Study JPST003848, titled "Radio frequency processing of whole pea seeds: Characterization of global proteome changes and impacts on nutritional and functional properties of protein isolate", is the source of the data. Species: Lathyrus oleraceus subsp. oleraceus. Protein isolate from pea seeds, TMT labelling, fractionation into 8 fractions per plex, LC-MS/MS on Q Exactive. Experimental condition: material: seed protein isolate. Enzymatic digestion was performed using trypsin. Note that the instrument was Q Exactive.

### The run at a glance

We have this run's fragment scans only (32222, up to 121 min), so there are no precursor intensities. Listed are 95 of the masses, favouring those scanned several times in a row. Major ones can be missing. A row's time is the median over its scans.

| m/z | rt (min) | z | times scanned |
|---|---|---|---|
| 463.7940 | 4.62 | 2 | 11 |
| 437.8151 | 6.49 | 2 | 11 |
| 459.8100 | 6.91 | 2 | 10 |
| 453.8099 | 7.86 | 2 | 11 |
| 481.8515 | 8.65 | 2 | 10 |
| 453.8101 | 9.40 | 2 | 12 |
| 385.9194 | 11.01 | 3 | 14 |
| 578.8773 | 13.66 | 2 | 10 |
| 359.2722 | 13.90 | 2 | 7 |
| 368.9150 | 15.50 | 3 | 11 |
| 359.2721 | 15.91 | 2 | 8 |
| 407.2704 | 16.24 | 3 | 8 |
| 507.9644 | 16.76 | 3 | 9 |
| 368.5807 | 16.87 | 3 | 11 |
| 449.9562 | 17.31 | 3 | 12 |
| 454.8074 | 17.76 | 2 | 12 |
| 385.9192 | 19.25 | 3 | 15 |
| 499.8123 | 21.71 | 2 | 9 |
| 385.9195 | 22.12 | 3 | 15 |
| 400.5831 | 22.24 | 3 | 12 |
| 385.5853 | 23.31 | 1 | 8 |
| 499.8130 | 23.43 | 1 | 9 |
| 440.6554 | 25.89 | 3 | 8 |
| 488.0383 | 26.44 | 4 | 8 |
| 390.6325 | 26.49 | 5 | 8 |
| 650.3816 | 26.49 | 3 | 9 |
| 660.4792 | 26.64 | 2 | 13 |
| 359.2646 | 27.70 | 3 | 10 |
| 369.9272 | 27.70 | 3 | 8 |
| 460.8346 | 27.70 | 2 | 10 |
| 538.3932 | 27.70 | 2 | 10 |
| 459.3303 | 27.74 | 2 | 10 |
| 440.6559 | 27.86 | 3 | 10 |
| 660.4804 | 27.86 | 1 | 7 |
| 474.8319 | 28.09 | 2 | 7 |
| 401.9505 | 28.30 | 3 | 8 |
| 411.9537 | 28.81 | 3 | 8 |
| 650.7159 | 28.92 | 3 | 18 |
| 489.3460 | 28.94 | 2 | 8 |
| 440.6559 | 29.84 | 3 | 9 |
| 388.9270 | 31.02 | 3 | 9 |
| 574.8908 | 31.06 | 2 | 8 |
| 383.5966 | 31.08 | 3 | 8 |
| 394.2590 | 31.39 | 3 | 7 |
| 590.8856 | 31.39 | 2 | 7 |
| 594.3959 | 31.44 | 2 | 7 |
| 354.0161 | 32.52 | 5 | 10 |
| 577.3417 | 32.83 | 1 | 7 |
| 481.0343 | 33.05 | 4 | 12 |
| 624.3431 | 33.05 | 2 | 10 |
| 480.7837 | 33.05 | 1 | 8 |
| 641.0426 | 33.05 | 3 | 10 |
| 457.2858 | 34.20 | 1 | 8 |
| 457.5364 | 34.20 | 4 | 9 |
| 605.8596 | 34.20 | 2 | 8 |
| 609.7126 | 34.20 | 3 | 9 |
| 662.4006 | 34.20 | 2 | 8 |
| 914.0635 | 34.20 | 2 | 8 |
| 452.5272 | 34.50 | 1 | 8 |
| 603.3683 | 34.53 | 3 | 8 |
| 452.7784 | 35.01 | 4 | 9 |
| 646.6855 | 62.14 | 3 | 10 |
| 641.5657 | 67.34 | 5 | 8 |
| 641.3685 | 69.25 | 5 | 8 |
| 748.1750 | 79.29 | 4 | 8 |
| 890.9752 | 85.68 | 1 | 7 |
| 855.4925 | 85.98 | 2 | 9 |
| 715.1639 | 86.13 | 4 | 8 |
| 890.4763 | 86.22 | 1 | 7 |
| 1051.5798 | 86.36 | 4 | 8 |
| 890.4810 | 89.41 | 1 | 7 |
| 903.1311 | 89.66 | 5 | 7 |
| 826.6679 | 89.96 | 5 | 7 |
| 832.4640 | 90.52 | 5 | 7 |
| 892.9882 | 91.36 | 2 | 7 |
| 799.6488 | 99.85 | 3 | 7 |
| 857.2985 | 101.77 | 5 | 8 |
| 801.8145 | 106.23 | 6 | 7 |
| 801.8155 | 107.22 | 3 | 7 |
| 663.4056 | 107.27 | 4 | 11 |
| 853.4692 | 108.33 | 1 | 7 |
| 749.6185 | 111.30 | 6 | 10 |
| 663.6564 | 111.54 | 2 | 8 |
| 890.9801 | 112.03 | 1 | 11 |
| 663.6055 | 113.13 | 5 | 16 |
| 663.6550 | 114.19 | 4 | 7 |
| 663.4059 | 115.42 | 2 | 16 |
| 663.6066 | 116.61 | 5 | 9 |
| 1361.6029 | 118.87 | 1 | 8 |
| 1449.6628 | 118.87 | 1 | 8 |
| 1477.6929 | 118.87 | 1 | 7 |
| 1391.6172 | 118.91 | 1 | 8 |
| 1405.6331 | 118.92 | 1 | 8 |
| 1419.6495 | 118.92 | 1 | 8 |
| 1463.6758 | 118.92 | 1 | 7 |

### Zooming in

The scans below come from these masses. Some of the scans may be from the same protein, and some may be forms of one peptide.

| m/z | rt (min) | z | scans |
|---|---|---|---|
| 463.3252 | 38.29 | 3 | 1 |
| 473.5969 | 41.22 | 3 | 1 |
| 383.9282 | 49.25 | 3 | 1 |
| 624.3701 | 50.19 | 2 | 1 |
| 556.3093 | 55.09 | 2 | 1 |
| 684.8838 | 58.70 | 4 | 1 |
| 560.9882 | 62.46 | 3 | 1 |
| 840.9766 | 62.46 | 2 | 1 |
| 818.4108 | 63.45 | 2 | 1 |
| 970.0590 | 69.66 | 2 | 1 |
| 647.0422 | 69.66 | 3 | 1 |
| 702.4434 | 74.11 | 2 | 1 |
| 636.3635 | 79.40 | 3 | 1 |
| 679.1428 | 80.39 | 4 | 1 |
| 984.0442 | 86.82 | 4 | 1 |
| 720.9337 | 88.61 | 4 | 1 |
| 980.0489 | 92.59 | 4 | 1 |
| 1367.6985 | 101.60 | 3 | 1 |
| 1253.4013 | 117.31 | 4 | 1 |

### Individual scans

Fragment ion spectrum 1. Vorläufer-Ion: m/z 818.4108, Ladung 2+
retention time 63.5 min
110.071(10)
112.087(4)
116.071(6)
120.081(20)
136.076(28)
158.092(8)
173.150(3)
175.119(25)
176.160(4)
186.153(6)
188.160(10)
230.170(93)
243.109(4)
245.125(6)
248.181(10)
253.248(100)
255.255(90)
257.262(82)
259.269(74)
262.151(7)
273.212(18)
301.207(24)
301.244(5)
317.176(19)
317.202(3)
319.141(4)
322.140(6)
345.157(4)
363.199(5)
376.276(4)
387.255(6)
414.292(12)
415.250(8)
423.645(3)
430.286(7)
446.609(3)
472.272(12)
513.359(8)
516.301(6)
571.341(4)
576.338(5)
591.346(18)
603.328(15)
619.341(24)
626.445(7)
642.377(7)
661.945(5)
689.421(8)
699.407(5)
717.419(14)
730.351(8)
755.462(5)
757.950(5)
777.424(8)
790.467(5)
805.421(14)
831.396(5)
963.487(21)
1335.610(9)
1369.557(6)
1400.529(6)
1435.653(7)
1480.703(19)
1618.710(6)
Marked peaks: 175.119 y1, 262.151 y2, 363.199 y3, 730.351 y6, 831.396 y7, 1335.610 y11, 301.207 b1, 415.250 b2, 472.272 b3, 619.341 b4, 805.421 b5, 963.487 b7, 158.092 y1-NH3, 245.125 y2-NH3, 273.212 a1, 387.255 a2, 591.346 a4, 777.424 a5, 319.141 int NGF, 322.140 int TGY, 345.157 int WTG, 112.087 R-NH3 immonium, 120.081 F immonium, 136.076 Y immonium, 230.170 cleaved tag
Ranking:
* (tmt)-ANGFWTGYFTSR - 0.99
Source protein: Alpha-mannosidase (KIW84_033128, A0A9D4XW30)

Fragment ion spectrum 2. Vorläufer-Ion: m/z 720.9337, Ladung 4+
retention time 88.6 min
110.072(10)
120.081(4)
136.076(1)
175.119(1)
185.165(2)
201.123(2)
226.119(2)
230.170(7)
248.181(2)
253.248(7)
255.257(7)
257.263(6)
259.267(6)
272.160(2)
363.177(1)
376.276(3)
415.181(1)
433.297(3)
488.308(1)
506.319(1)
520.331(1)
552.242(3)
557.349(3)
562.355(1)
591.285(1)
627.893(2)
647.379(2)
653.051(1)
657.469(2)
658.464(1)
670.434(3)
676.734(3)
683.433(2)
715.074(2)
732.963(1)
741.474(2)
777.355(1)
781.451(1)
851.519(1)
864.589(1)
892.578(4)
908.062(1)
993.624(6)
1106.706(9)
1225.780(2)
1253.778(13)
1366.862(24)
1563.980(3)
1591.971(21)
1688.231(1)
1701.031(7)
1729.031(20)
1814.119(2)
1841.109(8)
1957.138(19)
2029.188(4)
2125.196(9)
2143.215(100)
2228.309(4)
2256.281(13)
Marked peaks: no ion series assigned
Ranking: unidentified

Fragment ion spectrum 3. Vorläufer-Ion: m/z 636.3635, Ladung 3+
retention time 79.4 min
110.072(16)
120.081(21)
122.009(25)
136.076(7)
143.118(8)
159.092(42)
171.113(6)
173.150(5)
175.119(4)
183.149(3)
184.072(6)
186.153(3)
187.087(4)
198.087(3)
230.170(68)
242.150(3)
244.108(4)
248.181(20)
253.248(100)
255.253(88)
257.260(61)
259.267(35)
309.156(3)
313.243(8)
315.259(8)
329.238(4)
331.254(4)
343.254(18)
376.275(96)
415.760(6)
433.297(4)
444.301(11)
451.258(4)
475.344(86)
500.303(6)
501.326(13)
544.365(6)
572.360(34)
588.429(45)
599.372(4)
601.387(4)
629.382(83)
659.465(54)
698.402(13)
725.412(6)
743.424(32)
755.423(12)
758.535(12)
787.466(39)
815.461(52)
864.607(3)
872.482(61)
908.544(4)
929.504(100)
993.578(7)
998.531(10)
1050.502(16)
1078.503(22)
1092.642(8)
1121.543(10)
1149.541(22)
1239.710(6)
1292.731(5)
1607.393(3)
Marked peaks: 376.275 y1, 475.344 y2, 588.429 y3, 659.465 y4, 758.535 y5, 343.254 b1, 444.301 b2, 501.326 b3, 572.360 b4, 629.382 b5, 815.461 b6, 872.482 b7, 929.504 b8, 1078.503 b9, 1149.541 b10, 315.259 a1, 544.365 a4, 601.387 a5, 787.466 a6, 1050.502 a9, 1121.543 a10, 143.118 int AV-CO, 171.113 int AV, 242.150 int AVA, 244.108 int GW, 159.092 W immonium, 230.170 cleaved tag
Ranking:
* [+229.1629]-LTGAGWGGC[+45.9877]AVALVK[+229.1629] - 0.90
Source protein: Galactokinase (KIW84_040829, A0A9D5AQB7)

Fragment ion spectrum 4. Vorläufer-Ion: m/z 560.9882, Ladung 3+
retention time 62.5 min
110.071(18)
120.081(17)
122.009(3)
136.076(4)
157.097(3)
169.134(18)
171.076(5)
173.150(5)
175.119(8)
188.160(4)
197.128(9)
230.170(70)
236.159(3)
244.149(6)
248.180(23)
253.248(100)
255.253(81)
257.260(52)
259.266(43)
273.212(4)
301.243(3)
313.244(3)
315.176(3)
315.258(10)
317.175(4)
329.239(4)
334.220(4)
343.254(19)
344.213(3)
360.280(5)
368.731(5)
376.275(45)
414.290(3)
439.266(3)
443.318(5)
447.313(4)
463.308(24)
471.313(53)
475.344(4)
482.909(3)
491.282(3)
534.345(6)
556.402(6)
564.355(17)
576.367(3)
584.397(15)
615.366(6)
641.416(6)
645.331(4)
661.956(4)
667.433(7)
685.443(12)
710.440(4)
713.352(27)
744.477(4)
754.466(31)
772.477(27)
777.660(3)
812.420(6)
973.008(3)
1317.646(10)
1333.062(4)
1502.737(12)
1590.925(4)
Marked peaks: 376.275 y1, 463.308 y2, 564.355 y3, 713.352 y4, 812.420 y5, 343.254 b1, 471.313 b2, 584.397 b3, 685.443 b4, 772.477 b5, 667.433 b4-H2O, 754.466 b5-H2O, 315.258 a1, 443.318 a2, 556.402 a3, 744.477 a5, 230.170 cleaved tag
Ranking:
* [+229.1629]-LQLTSPVC[+45.9877]TSK[+229.1629] - 0.90
Source protein: protein-synthesizing GTPase (KIW84_010180, A0A9D4YLI5)

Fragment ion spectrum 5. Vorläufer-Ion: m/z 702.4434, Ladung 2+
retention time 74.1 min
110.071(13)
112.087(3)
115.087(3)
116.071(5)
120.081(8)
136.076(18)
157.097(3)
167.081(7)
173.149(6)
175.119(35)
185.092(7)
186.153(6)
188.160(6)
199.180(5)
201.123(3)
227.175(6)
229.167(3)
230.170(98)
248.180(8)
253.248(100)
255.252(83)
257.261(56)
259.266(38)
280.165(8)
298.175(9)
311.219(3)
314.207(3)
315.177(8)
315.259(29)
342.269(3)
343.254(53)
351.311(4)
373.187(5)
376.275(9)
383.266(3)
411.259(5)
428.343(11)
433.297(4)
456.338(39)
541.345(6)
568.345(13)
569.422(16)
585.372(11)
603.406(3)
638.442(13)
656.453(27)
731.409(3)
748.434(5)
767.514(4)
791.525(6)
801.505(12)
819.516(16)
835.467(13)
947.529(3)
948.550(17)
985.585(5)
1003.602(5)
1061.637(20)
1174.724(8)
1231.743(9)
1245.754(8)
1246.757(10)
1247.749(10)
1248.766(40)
Marked peaks: 175.119 y1, 585.372 y5, 748.434 y6, 835.467 y7, 948.550 y8, 1061.637 y9, 343.254 b1, 456.338 b2, 569.422 b3, 656.453 b4, 819.516 b5, 1003.602 b7, 568.345 y5-NH3, 731.409 y6-NH3, 638.442 b4-H2O, 801.505 b5-H2O, 985.585 b7-H2O, 315.259 a1, 428.343 a2, 791.525 a5, 280.165 int PSL-H2O, 298.175 int PSL, 314.207 int IIS, 411.259 int PSLL, 112.087 R-NH3 immonium, 136.076 Y immonium, 230.170 cleaved tag
Ranking:
* (tmt)-LIISYPSLLR - 0.99
Source protein: Uridine 5'-monophosphate synthase (KIW84_056101, A0A9D4WYE7)

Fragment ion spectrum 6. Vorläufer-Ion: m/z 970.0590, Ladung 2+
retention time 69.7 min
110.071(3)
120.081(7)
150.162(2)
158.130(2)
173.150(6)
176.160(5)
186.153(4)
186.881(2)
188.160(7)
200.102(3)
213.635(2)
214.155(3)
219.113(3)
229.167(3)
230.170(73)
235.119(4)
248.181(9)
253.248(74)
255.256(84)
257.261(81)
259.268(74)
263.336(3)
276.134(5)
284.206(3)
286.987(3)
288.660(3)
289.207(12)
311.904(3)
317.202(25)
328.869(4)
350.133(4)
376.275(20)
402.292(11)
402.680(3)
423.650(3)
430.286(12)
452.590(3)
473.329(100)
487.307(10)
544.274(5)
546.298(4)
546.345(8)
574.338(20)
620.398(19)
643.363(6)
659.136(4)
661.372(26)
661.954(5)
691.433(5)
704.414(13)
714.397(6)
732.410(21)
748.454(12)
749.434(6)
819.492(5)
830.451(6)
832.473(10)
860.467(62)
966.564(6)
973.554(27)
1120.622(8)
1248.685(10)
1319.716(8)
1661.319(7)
Marked peaks: 376.275 y1, 473.329 y2, 620.398 y3, 691.433 y4, 748.454 y5, 819.492 y6, 966.564 y7, 317.202 b1, 430.286 b2, 487.307 b3, 574.338 b4, 661.372 b5, 732.410 b6, 860.467 b7, 973.554 b8, 1120.622 b9, 1248.685 b11, 1319.716 b12, 643.363 b5-H2O, 714.397 b6-H2O, 289.207 a1, 402.292 a2, 546.345 a4, 704.414 a6, 832.473 a7, 200.102 int AQ, 219.113 int FA, 276.134 int FAG, 120.081 F immonium, 230.170 cleaved tag
Ranking:
* (tmt)-SLGSSAQIFAGAFPK(tmt) - 0.99
Source protein: Alpha-mannosidase (KIW84_033128, A0A9D4XW30)

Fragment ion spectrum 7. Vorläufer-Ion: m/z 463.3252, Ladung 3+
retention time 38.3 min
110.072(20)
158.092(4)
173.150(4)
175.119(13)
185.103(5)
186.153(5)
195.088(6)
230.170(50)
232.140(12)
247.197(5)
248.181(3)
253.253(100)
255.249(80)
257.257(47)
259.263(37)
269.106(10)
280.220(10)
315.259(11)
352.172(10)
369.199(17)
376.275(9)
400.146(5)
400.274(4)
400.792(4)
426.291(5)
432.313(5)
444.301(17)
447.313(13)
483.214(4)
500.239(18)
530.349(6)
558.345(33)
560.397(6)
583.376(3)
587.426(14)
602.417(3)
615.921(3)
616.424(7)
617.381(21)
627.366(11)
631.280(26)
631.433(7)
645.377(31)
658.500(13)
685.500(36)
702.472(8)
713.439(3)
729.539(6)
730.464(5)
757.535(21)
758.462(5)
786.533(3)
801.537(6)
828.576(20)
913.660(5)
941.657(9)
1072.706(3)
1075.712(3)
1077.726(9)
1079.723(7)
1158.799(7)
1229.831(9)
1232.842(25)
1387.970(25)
Marked peaks: 376.275 y1, 447.313 y2, 560.397 y3, 631.433 y4, 702.472 y5, 801.537 y6, 587.426 b1, 757.535 b3, 828.576 b4, 941.657 b5, 658.500 a2, 729.539 a3, 913.660 a5, 1387.970 p, 230.170 cleaved tag
Ranking:
* (tmt)-K(tmt)VAALAK(tmt) - 0.90
Source protein: Uridine 5'-monophosphate synthase (KIW84_056101, A0A9D4WYE7)
Another precursor seems to contribute: (tmt)-ITNSLMMHGR, charge 3, m/z 463.58; its peaks: 175.119 y1, 232.140 y2, 369.199 y3, 444.301 b2, 500.239 y4, 558.345 b3, 631.280 y5, 645.377 b4, 758.462 b5

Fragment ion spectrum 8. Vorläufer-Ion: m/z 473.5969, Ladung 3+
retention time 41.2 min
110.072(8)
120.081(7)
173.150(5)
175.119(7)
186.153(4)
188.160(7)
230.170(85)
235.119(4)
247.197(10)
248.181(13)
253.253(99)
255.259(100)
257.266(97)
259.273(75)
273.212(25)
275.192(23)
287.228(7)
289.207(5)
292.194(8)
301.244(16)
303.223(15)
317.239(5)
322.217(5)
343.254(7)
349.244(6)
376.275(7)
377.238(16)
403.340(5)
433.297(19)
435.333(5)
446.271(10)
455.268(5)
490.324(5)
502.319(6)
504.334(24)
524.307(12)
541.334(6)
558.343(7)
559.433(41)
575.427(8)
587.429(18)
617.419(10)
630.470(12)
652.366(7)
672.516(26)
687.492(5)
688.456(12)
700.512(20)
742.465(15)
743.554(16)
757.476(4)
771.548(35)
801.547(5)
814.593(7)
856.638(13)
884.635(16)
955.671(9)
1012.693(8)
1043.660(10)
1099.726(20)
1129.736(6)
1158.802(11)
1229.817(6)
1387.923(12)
Marked peaks: 175.119 y1, 446.271 y4, 377.238 b1, 524.307 b2, 652.366 b3, 349.244 a1, 110.072 H immonium, 120.081 F immonium, 230.170 cleaved tag
Ranking:
* (tmt)-FFQSPHASLR - 0.90
Source protein: Transportin-1 (KIW84_066257, A0A9D4WHM3)

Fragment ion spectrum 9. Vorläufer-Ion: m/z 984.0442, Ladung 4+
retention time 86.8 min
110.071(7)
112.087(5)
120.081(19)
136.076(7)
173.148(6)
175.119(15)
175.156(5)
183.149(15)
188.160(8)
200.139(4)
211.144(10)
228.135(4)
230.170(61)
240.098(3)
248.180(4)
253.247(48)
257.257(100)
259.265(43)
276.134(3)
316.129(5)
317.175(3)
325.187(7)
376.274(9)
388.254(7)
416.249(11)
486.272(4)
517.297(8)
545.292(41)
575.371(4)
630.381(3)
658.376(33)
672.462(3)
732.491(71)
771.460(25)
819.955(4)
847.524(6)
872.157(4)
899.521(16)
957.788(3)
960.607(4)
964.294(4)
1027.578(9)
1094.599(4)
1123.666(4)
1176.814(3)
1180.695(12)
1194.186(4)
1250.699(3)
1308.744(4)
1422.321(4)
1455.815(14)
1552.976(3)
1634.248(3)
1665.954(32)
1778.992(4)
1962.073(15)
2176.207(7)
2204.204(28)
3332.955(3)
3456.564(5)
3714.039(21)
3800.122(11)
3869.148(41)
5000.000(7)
Marked peaks: 175.119 y1, 732.491 y4, 847.524 y5, 960.607 y6, 1123.666 y7, 1180.695 y8, 1308.744 y9, 1455.815 y10, 1665.954 y12, 416.249 b1, 545.292 b2, 658.376 b3, 771.460 b4, 899.521 b5, 1027.578 b6, 1962.073 b15-CH4SO, 2204.204 b17-CH4SO, 388.254 a1, 517.297 a2, 630.381 a3, 325.187 int PIN, 486.272 int PIFQ, 112.087 R-NH3 immonium, 120.081 F immonium, 136.076 Y immonium, 230.170 cleaved tag
Ranking:
* (tmt)-WELLQQM(ox)NVGTRPINLEPIFQGYIDSLK(tmt)R - 0.99
Source protein: Keratin, type II cytoskeletal 2 epidermal (KRT2, P35908, Homo sapiens) (or a close relative), a common contaminant

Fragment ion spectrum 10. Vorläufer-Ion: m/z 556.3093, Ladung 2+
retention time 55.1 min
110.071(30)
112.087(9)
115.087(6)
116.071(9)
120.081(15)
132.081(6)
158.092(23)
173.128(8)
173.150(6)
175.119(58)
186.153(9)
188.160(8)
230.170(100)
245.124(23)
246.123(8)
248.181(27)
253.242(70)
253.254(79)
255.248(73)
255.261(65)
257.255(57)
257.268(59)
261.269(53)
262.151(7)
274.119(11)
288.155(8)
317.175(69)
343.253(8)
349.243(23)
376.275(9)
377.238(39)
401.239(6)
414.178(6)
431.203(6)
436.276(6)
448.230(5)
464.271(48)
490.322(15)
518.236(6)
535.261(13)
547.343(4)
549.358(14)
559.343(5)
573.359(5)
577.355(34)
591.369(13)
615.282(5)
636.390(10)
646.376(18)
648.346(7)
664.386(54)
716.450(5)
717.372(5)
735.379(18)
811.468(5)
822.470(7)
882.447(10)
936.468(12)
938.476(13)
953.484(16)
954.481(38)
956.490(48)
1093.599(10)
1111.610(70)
Marked peaks: 175.119 y1, 262.151 y2, 448.230 y3, 535.261 y4, 648.346 y5, 735.379 y6, 377.238 b1, 464.271 b2, 577.355 b3, 664.386 b4, 158.092 y1-NH3, 245.124 y2-NH3, 431.203 y3-NH3, 518.236 y4-NH3, 717.372 y6-H2O, 559.343 b3-H2O, 646.376 b4-H2O, 349.243 a1, 436.276 a2, 549.358 a3, 636.390 a4, 1111.610 p, 288.155 int SIS, 112.087 R-NH3 immonium, 120.081 F immonium, 230.170 cleaved tag
Ranking:
* (tmt)-FSISWSR - 0.98
Source protein: Beta-glucosidase (KIW84_034157, A0A9D5B4T7)

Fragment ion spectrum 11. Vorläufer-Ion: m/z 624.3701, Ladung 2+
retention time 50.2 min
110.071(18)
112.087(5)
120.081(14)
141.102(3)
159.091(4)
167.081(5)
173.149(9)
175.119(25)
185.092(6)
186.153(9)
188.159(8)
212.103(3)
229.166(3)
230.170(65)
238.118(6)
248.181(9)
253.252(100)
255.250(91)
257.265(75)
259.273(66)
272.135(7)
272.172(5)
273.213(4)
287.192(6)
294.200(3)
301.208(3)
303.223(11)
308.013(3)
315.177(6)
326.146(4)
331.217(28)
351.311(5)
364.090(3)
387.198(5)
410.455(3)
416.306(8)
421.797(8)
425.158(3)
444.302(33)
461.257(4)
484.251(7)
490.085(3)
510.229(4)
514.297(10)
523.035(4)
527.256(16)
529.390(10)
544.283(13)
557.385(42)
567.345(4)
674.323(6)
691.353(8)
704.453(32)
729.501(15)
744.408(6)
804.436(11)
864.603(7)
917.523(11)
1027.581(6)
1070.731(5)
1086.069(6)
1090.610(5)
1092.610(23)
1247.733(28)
Marked peaks: 175.119 y1, 544.283 y5, 691.353 y6, 804.436 y7, 917.523 y8, 331.217 b1, 444.302 b2, 557.385 b3, 704.453 b4, 272.135 y2-NH3, 527.256 y5-NH3, 674.323 y6-NH3, 303.223 a1, 416.306 a2, 529.390 a3, 1247.733 p, 112.087 R-NH3 immonium, 120.081 F immonium, 230.170 cleaved tag
Ranking:
* (tmt)-TIIFPSANR - 0.99
Source protein: Lon protease homolog, mitochondrial (KIW84_064132, A0A9D4WDI7)

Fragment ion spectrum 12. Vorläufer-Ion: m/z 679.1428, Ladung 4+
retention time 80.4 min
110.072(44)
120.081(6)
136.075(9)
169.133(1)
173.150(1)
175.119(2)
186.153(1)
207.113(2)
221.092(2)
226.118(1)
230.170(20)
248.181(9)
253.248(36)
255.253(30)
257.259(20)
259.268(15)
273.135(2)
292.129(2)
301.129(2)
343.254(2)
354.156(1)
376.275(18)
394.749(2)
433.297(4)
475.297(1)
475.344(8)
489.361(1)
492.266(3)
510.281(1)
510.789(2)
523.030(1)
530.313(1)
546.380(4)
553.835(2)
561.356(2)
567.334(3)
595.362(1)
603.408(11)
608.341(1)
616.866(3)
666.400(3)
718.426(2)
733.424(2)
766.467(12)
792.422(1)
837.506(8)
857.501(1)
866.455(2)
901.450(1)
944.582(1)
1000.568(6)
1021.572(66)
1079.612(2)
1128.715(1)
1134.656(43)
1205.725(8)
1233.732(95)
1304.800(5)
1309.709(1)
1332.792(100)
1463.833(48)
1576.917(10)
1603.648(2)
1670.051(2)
Marked peaks: 376.275 y1, 475.344 y2, 546.380 y3, 603.408 y4, 766.467 y5, 837.506 y6, 1000.568 y7, 492.266 b2, 1021.572 b5, 1134.656 b6, 1233.732 b7, 1332.792 b8, 1463.833 b9, 1576.917 b10, 1205.725 a7, 1304.800 a8, 221.092 int YG, 273.135 int HY-CO, 292.129 int AYG, 301.129 int HY, 530.313 int DK(tmt)G, 110.072 H immonium, 120.081 F immonium, 136.075 Y immonium, 230.170 cleaved tag
Ranking:
* (tmt)-FDK(tmt)GDIVVMLHYAYGAVK(tmt) - 0.99
Source protein: L-cysteine desulfhydrase (KIW84_030719, A0A9D4XTW1)

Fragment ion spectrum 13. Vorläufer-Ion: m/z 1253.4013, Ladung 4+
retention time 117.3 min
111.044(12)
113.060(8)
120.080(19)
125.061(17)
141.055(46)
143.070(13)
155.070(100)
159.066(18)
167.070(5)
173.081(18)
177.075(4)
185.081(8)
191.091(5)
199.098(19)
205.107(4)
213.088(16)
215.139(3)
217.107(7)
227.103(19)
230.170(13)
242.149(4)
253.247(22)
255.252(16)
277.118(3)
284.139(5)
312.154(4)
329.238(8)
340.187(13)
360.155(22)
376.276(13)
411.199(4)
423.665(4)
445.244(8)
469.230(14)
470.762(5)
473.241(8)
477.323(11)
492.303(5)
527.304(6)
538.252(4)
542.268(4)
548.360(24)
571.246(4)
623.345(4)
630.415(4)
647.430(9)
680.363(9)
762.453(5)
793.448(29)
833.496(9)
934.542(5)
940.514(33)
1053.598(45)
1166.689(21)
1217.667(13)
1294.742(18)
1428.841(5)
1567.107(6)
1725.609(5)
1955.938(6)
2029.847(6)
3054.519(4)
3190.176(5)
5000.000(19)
Marked peaks: 376.276 y1, 477.323 y2, 548.360 y3, 647.430 y4, 762.453 y5, 833.496 y6, 934.542 y7, 1217.667 y9, 329.238 b1, 492.303 b2, 623.345 b3, 680.363 b4, 793.448 b5, 940.514 b6, 1053.598 b7, 1166.689 b8, 1294.742 b9, 340.187 int PEI, 360.155 int PDF, 469.230 int PEIE, 473.241 int PDFI, 120.080 F immonium, 230.170 cleaved tag
Ranking:
* (tmt)-VYMGLFLLQPEIESLFETLQPDFIVTDMFFPWTADVATK(tmt) - 0.90
Source protein: Glycosyltransferase (KIW84_024931, A0A9D5BCQ5)

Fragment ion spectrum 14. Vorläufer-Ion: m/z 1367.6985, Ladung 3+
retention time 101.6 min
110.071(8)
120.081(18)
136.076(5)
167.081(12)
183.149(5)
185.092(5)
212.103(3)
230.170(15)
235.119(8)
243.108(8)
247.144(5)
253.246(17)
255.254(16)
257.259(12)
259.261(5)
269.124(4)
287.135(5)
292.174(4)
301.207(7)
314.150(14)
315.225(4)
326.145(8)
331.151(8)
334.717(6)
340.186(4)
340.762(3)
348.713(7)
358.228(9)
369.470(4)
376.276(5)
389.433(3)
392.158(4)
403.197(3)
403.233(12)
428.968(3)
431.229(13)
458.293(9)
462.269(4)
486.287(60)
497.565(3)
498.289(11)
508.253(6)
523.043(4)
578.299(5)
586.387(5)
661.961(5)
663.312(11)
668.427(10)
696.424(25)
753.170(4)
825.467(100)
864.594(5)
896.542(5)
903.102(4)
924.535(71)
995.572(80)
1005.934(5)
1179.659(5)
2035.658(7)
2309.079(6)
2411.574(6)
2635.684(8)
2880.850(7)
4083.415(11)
Marked peaks: no ion series assigned
Ranking: no peptide assigned

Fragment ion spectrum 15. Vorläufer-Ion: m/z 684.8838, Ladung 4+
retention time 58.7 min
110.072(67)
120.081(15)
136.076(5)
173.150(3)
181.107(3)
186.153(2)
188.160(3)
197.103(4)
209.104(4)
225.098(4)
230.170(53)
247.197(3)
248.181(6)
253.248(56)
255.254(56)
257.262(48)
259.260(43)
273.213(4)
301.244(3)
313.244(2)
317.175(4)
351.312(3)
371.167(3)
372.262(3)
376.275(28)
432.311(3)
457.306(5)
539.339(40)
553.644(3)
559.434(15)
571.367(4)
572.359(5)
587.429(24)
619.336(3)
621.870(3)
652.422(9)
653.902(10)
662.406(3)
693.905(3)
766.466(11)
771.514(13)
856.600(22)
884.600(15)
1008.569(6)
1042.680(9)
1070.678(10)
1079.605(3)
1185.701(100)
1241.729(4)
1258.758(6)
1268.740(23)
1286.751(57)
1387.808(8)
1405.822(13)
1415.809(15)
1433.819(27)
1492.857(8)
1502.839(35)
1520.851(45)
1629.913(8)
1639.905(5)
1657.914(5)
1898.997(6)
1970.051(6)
Marked peaks: 376.275 y1, 539.339 y2, 652.422 y3, 766.466 y4, 1008.569 y7, 1079.605 y8, 587.429 b1, 771.514 b3, 884.600 b4, 1070.678 b5, 1185.701 b6, 1286.751 b7, 1433.819 b8, 1520.851 b9, 1657.914 b10, 1268.740 b7-H2O, 1415.809 b8-H2O, 1502.839 b9-H2O, 1639.905 b10-H2O, 559.434 a1, 856.600 a4, 1042.680 a5, 1258.758 a7, 1405.822 a8, 1492.857 a9, 1629.913 a10, 181.107 int HA-CO, 197.103 int SH-CO, 209.104 int HA, 225.098 int SH, 110.072 H immonium, 120.081 F immonium, 136.076 Y immonium, 230.170 cleaved tag
Ranking:
* (tmt)-K(tmt)PSIWDTFSHAGNANIYK(tmt) - 0.99
Source protein: Beta-glucosidase (KIW84_034157, A0A9D5B4T7)

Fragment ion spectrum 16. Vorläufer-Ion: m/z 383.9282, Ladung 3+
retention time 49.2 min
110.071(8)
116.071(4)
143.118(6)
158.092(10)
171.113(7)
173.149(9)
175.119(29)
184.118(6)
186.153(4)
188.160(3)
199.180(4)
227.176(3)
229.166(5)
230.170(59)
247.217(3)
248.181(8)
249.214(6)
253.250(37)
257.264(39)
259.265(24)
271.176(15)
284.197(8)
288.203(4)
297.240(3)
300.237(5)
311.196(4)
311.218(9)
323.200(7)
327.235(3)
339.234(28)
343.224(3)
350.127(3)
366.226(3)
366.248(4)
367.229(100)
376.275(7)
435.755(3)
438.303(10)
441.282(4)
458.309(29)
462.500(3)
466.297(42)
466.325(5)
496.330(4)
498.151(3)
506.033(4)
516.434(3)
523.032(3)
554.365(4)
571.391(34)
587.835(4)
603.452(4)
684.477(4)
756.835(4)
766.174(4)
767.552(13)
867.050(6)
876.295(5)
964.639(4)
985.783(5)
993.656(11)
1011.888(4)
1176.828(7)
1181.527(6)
Marked peaks: 175.119 y1, 288.203 y2, 458.309 y4, 571.391 y5, 684.477 y6, 367.229 b1, 184.118 b1++, 466.297 b2, 158.092 y1-NH3, 271.176 y2-NH3, 441.282 y4-NH3, 554.365 y5-NH3, 339.234 a1, 438.303 a2, 143.118 int LG-CO, 171.113 int LG, 199.180 int LL-CO, 227.176 int LL, 284.197 int LLG, 110.071 H immonium, 230.170 cleaved tag
Ranking:
* (tmt)-HVLLGLLR - 0.98
Source protein: Transportin-1 (KIW84_066257, A0A9D4WHM3)

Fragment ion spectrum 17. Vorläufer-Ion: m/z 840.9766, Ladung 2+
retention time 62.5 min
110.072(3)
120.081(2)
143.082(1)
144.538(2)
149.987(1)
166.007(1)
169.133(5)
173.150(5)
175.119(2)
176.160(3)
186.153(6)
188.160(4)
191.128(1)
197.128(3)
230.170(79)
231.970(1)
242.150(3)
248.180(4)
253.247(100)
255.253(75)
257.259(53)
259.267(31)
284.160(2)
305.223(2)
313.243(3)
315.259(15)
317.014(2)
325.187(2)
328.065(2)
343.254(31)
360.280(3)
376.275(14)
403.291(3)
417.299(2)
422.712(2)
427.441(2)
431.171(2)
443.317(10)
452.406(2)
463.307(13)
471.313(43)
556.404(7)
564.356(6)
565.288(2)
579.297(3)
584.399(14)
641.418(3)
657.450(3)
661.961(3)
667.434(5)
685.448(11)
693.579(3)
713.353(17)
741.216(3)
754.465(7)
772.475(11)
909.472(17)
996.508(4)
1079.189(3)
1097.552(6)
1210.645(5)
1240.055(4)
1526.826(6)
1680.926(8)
The same neutral mass as scan 4, at another charge and at about the same time. Shared peaks include that scan's b2, b3, b4, b5, y1, y2, y3 and y4.
Marked peaks: 376.275 y1, 463.307 y2, 564.356 y3, 713.353 y4, 909.472 y6, 996.508 y7, 1097.552 y8, 1210.645 y9, 343.254 b1, 471.313 b2, 584.399 b3, 685.448 b4, 772.475 b5, 667.434 b4-H2O, 754.465 b5-H2O, 315.259 a1, 443.317 a2, 556.404 a3, 657.450 a4, 284.160 int SPV, 230.170 cleaved tag
Ranking:
* [+229.1629]-LQLTSPVC[+45.9877]TSK[+229.1629] - 0.90
Source protein: protein-synthesizing GTPase (KIW84_010180, A0A9D4YLI5)

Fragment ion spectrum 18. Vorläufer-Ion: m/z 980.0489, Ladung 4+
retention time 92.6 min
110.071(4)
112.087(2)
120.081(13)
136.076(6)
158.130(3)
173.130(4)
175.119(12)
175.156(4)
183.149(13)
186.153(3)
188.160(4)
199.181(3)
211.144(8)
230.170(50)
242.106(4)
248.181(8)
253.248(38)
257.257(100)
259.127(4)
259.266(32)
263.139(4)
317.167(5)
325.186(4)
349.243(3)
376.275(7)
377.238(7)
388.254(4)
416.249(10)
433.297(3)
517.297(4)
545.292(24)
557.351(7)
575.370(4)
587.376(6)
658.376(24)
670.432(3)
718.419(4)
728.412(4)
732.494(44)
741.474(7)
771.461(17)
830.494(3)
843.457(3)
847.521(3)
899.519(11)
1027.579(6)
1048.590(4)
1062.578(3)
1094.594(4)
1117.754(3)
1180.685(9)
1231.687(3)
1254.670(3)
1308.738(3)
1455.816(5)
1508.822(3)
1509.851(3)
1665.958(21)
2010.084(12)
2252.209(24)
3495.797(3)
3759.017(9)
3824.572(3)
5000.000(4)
Relative to scan 9, the neutral mass is about 15.98 Da lighter. Recurring here: scan 9's b6, y1, y4, y5, y8, y9, y10 and y12.
Marked peaks: 175.119 y1, 732.494 y4, 847.521 y5, 1180.685 y8, 1308.738 y9, 1455.816 y10, 728.412 y10++, 1665.958 y12, 416.249 b1, 545.292 b2, 658.376 b3, 771.461 b4, 899.519 b5, 1027.579 b6, 843.457 b12++, 2010.084 b15, 2252.209 b17, 1231.687 b19++, 830.494 y5-NH3, 388.254 a1, 517.297 a2, 183.149 int PI-CO, 211.144 int PI, 325.186 int PIN, 112.087 R-NH3 immonium, 120.081 F immonium, 136.076 Y immonium, 230.170 cleaved tag
Ranking:
* (tmt)-WELLQQMNVGTRPINLEPIFQGYIDSLK(tmt)R - 0.99
Source protein: Keratin, type II cytoskeletal 2 epidermal (KRT2, P35908, Homo sapiens) (or a close relative), a common contaminant

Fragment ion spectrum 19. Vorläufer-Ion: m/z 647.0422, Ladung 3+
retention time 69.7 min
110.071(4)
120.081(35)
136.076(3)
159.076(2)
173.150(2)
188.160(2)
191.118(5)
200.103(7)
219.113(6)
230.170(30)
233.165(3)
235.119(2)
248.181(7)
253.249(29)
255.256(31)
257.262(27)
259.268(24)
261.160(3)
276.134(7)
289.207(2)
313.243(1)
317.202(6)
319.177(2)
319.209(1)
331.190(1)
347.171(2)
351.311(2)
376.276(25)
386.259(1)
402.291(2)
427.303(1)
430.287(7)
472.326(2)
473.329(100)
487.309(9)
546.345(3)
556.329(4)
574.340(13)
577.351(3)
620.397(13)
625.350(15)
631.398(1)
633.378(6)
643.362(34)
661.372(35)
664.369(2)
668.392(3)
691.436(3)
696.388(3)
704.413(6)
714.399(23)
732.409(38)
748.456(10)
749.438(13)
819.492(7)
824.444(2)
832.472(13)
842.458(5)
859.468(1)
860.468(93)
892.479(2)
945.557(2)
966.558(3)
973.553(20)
The same neutral mass as scan 6, in a different charge state and at about the same time. The peaks in common include that scan's b8, y1, y2, y3, y4, y5, y6 and y7.
Marked peaks: 376.276 y1, 473.329 y2, 620.397 y3, 691.436 y4, 748.456 y5, 819.492 y6, 966.558 y7, 317.202 b1, 430.287 b2, 487.309 b3, 574.340 b4, 661.372 b5, 732.409 b6, 860.468 b7, 973.553 b8, 556.329 b4-H2O, 643.362 b5-H2O, 714.399 b6-H2O, 842.458 b7-H2O, 289.207 a1, 402.291 a2, 546.345 a4, 633.378 a5, 704.413 a6, 832.472 a7, 945.557 a8, 159.076 int SA, 191.118 int FA-CO, 200.103 int AQ, 219.113 int FA, 233.165 int IF-CO, 261.160 int IF, 276.134 int FAG, 347.171 int FAGA, 120.081 F immonium, 230.170 cleaved tag
Ranking:
* (tmt)-SLGSSAQIFAGAFPK(tmt) - 0.99
Source protein: Alpha-mannosidase (KIW84_033128, A0A9D4XW30)

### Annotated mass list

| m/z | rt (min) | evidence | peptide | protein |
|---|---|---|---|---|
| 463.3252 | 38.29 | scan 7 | (tmt)-K(tmt)VAALAK(tmt) | Uridine 5'-monophosphate synthase (A0A9D4WYE7) |
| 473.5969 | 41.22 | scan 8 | (tmt)-FFQSPHASLR | Transportin-1 (A0A9D4WHM3) |
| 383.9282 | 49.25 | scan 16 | (tmt)-HVLLGLLR | Transportin-1 (A0A9D4WHM3) |
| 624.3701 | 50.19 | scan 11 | (tmt)-TIIFPSANR | Lon protease homolog, mitochondrial (A0A9D4WDI7) |
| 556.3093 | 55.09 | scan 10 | (tmt)-FSISWSR | Beta-glucosidase (A0A9D5B4T7) |
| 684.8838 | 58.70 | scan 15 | (tmt)-K(tmt)PSIWDTFSHAGNANIYK(tmt) | Beta-glucosidase (A0A9D5B4T7) |
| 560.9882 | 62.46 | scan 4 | [+229.1629]-LQLTSPVC[+45.9877]TSK[+229.1629] | protein-synthesizing GTPase (A0A9D4YLI5) |
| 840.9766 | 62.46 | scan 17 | [+229.1629]-LQLTSPVC[+45.9877]TSK[+229.1629] | protein-synthesizing GTPase (A0A9D4YLI5) |
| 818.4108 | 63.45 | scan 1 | (tmt)-ANGFWTGYFTSR | Alpha-mannosidase (A0A9D4XW30) |
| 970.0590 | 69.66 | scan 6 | (tmt)-SLGSSAQIFAGAFPK(tmt) | Alpha-mannosidase (A0A9D4XW30) |
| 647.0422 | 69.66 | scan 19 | (tmt)-SLGSSAQIFAGAFPK(tmt) | Alpha-mannosidase (A0A9D4XW30) |
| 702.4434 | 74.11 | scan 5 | (tmt)-LIISYPSLLR | Uridine 5'-monophosphate synthase (A0A9D4WYE7) |
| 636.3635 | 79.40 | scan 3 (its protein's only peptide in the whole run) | [+229.1629]-LTGAGWGGC[+45.9877]AVALVK[+229.1629] | Galactokinase (A0A9D5AQB7) (rests on one peptide) |
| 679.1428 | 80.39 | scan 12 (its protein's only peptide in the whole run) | (tmt)-FDK(tmt)GDIVVMLHYAYGAVK(tmt) | L-cysteine desulfhydrase (A0A9D4XTW1) (rests on one peptide) |
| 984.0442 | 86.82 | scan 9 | (tmt)-WELLQQM(ox)NVGTRPINLEPIFQGYIDSLK(tmt)R | KRT2 of Homo sapiens (or a close relative), a contaminant |
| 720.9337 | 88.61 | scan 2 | unassigned | - |
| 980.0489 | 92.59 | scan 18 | (tmt)-WELLQQMNVGTRPINLEPIFQGYIDSLK(tmt)R | KRT2 of Homo sapiens (or a close relative), a contaminant |
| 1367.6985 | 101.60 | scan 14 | unassigned | - |
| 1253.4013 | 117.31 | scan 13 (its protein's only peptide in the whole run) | (tmt)-VYMGLFLLQPEIESLFETLQPDFIVTDMFFPWTADVATK(tmt) | Glycosyltransferase (A0A9D5BCQ5) (rests on one peptide) |

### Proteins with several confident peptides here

- Scans 1, 6 and 19: 2 peptides of Alpha-mannosidase (KIW84_033128, A0A9D4XW30). These scans cover residues 217-231 and 352-363 of its 1015 residues.
- Scans 5 and 7: 2 peptides of Uridine 5'-monophosphate synthase (KIW84_056101, A0A9D4WYE7). These scans cover residues 41-50 and 203-209 of its 478 residues.
- Scans 8 and 16: 2 peptides of Transportin-1 (KIW84_066257, A0A9D4WHM3). These scans cover residues 188-197 and 480-487 of its 892 residues.
- Scans 10 and 15: 2 peptides of Beta-glucosidase (KIW84_034157, A0A9D5B4T7). These scans cover residues 53-70 and 100-106 of its 495 residues.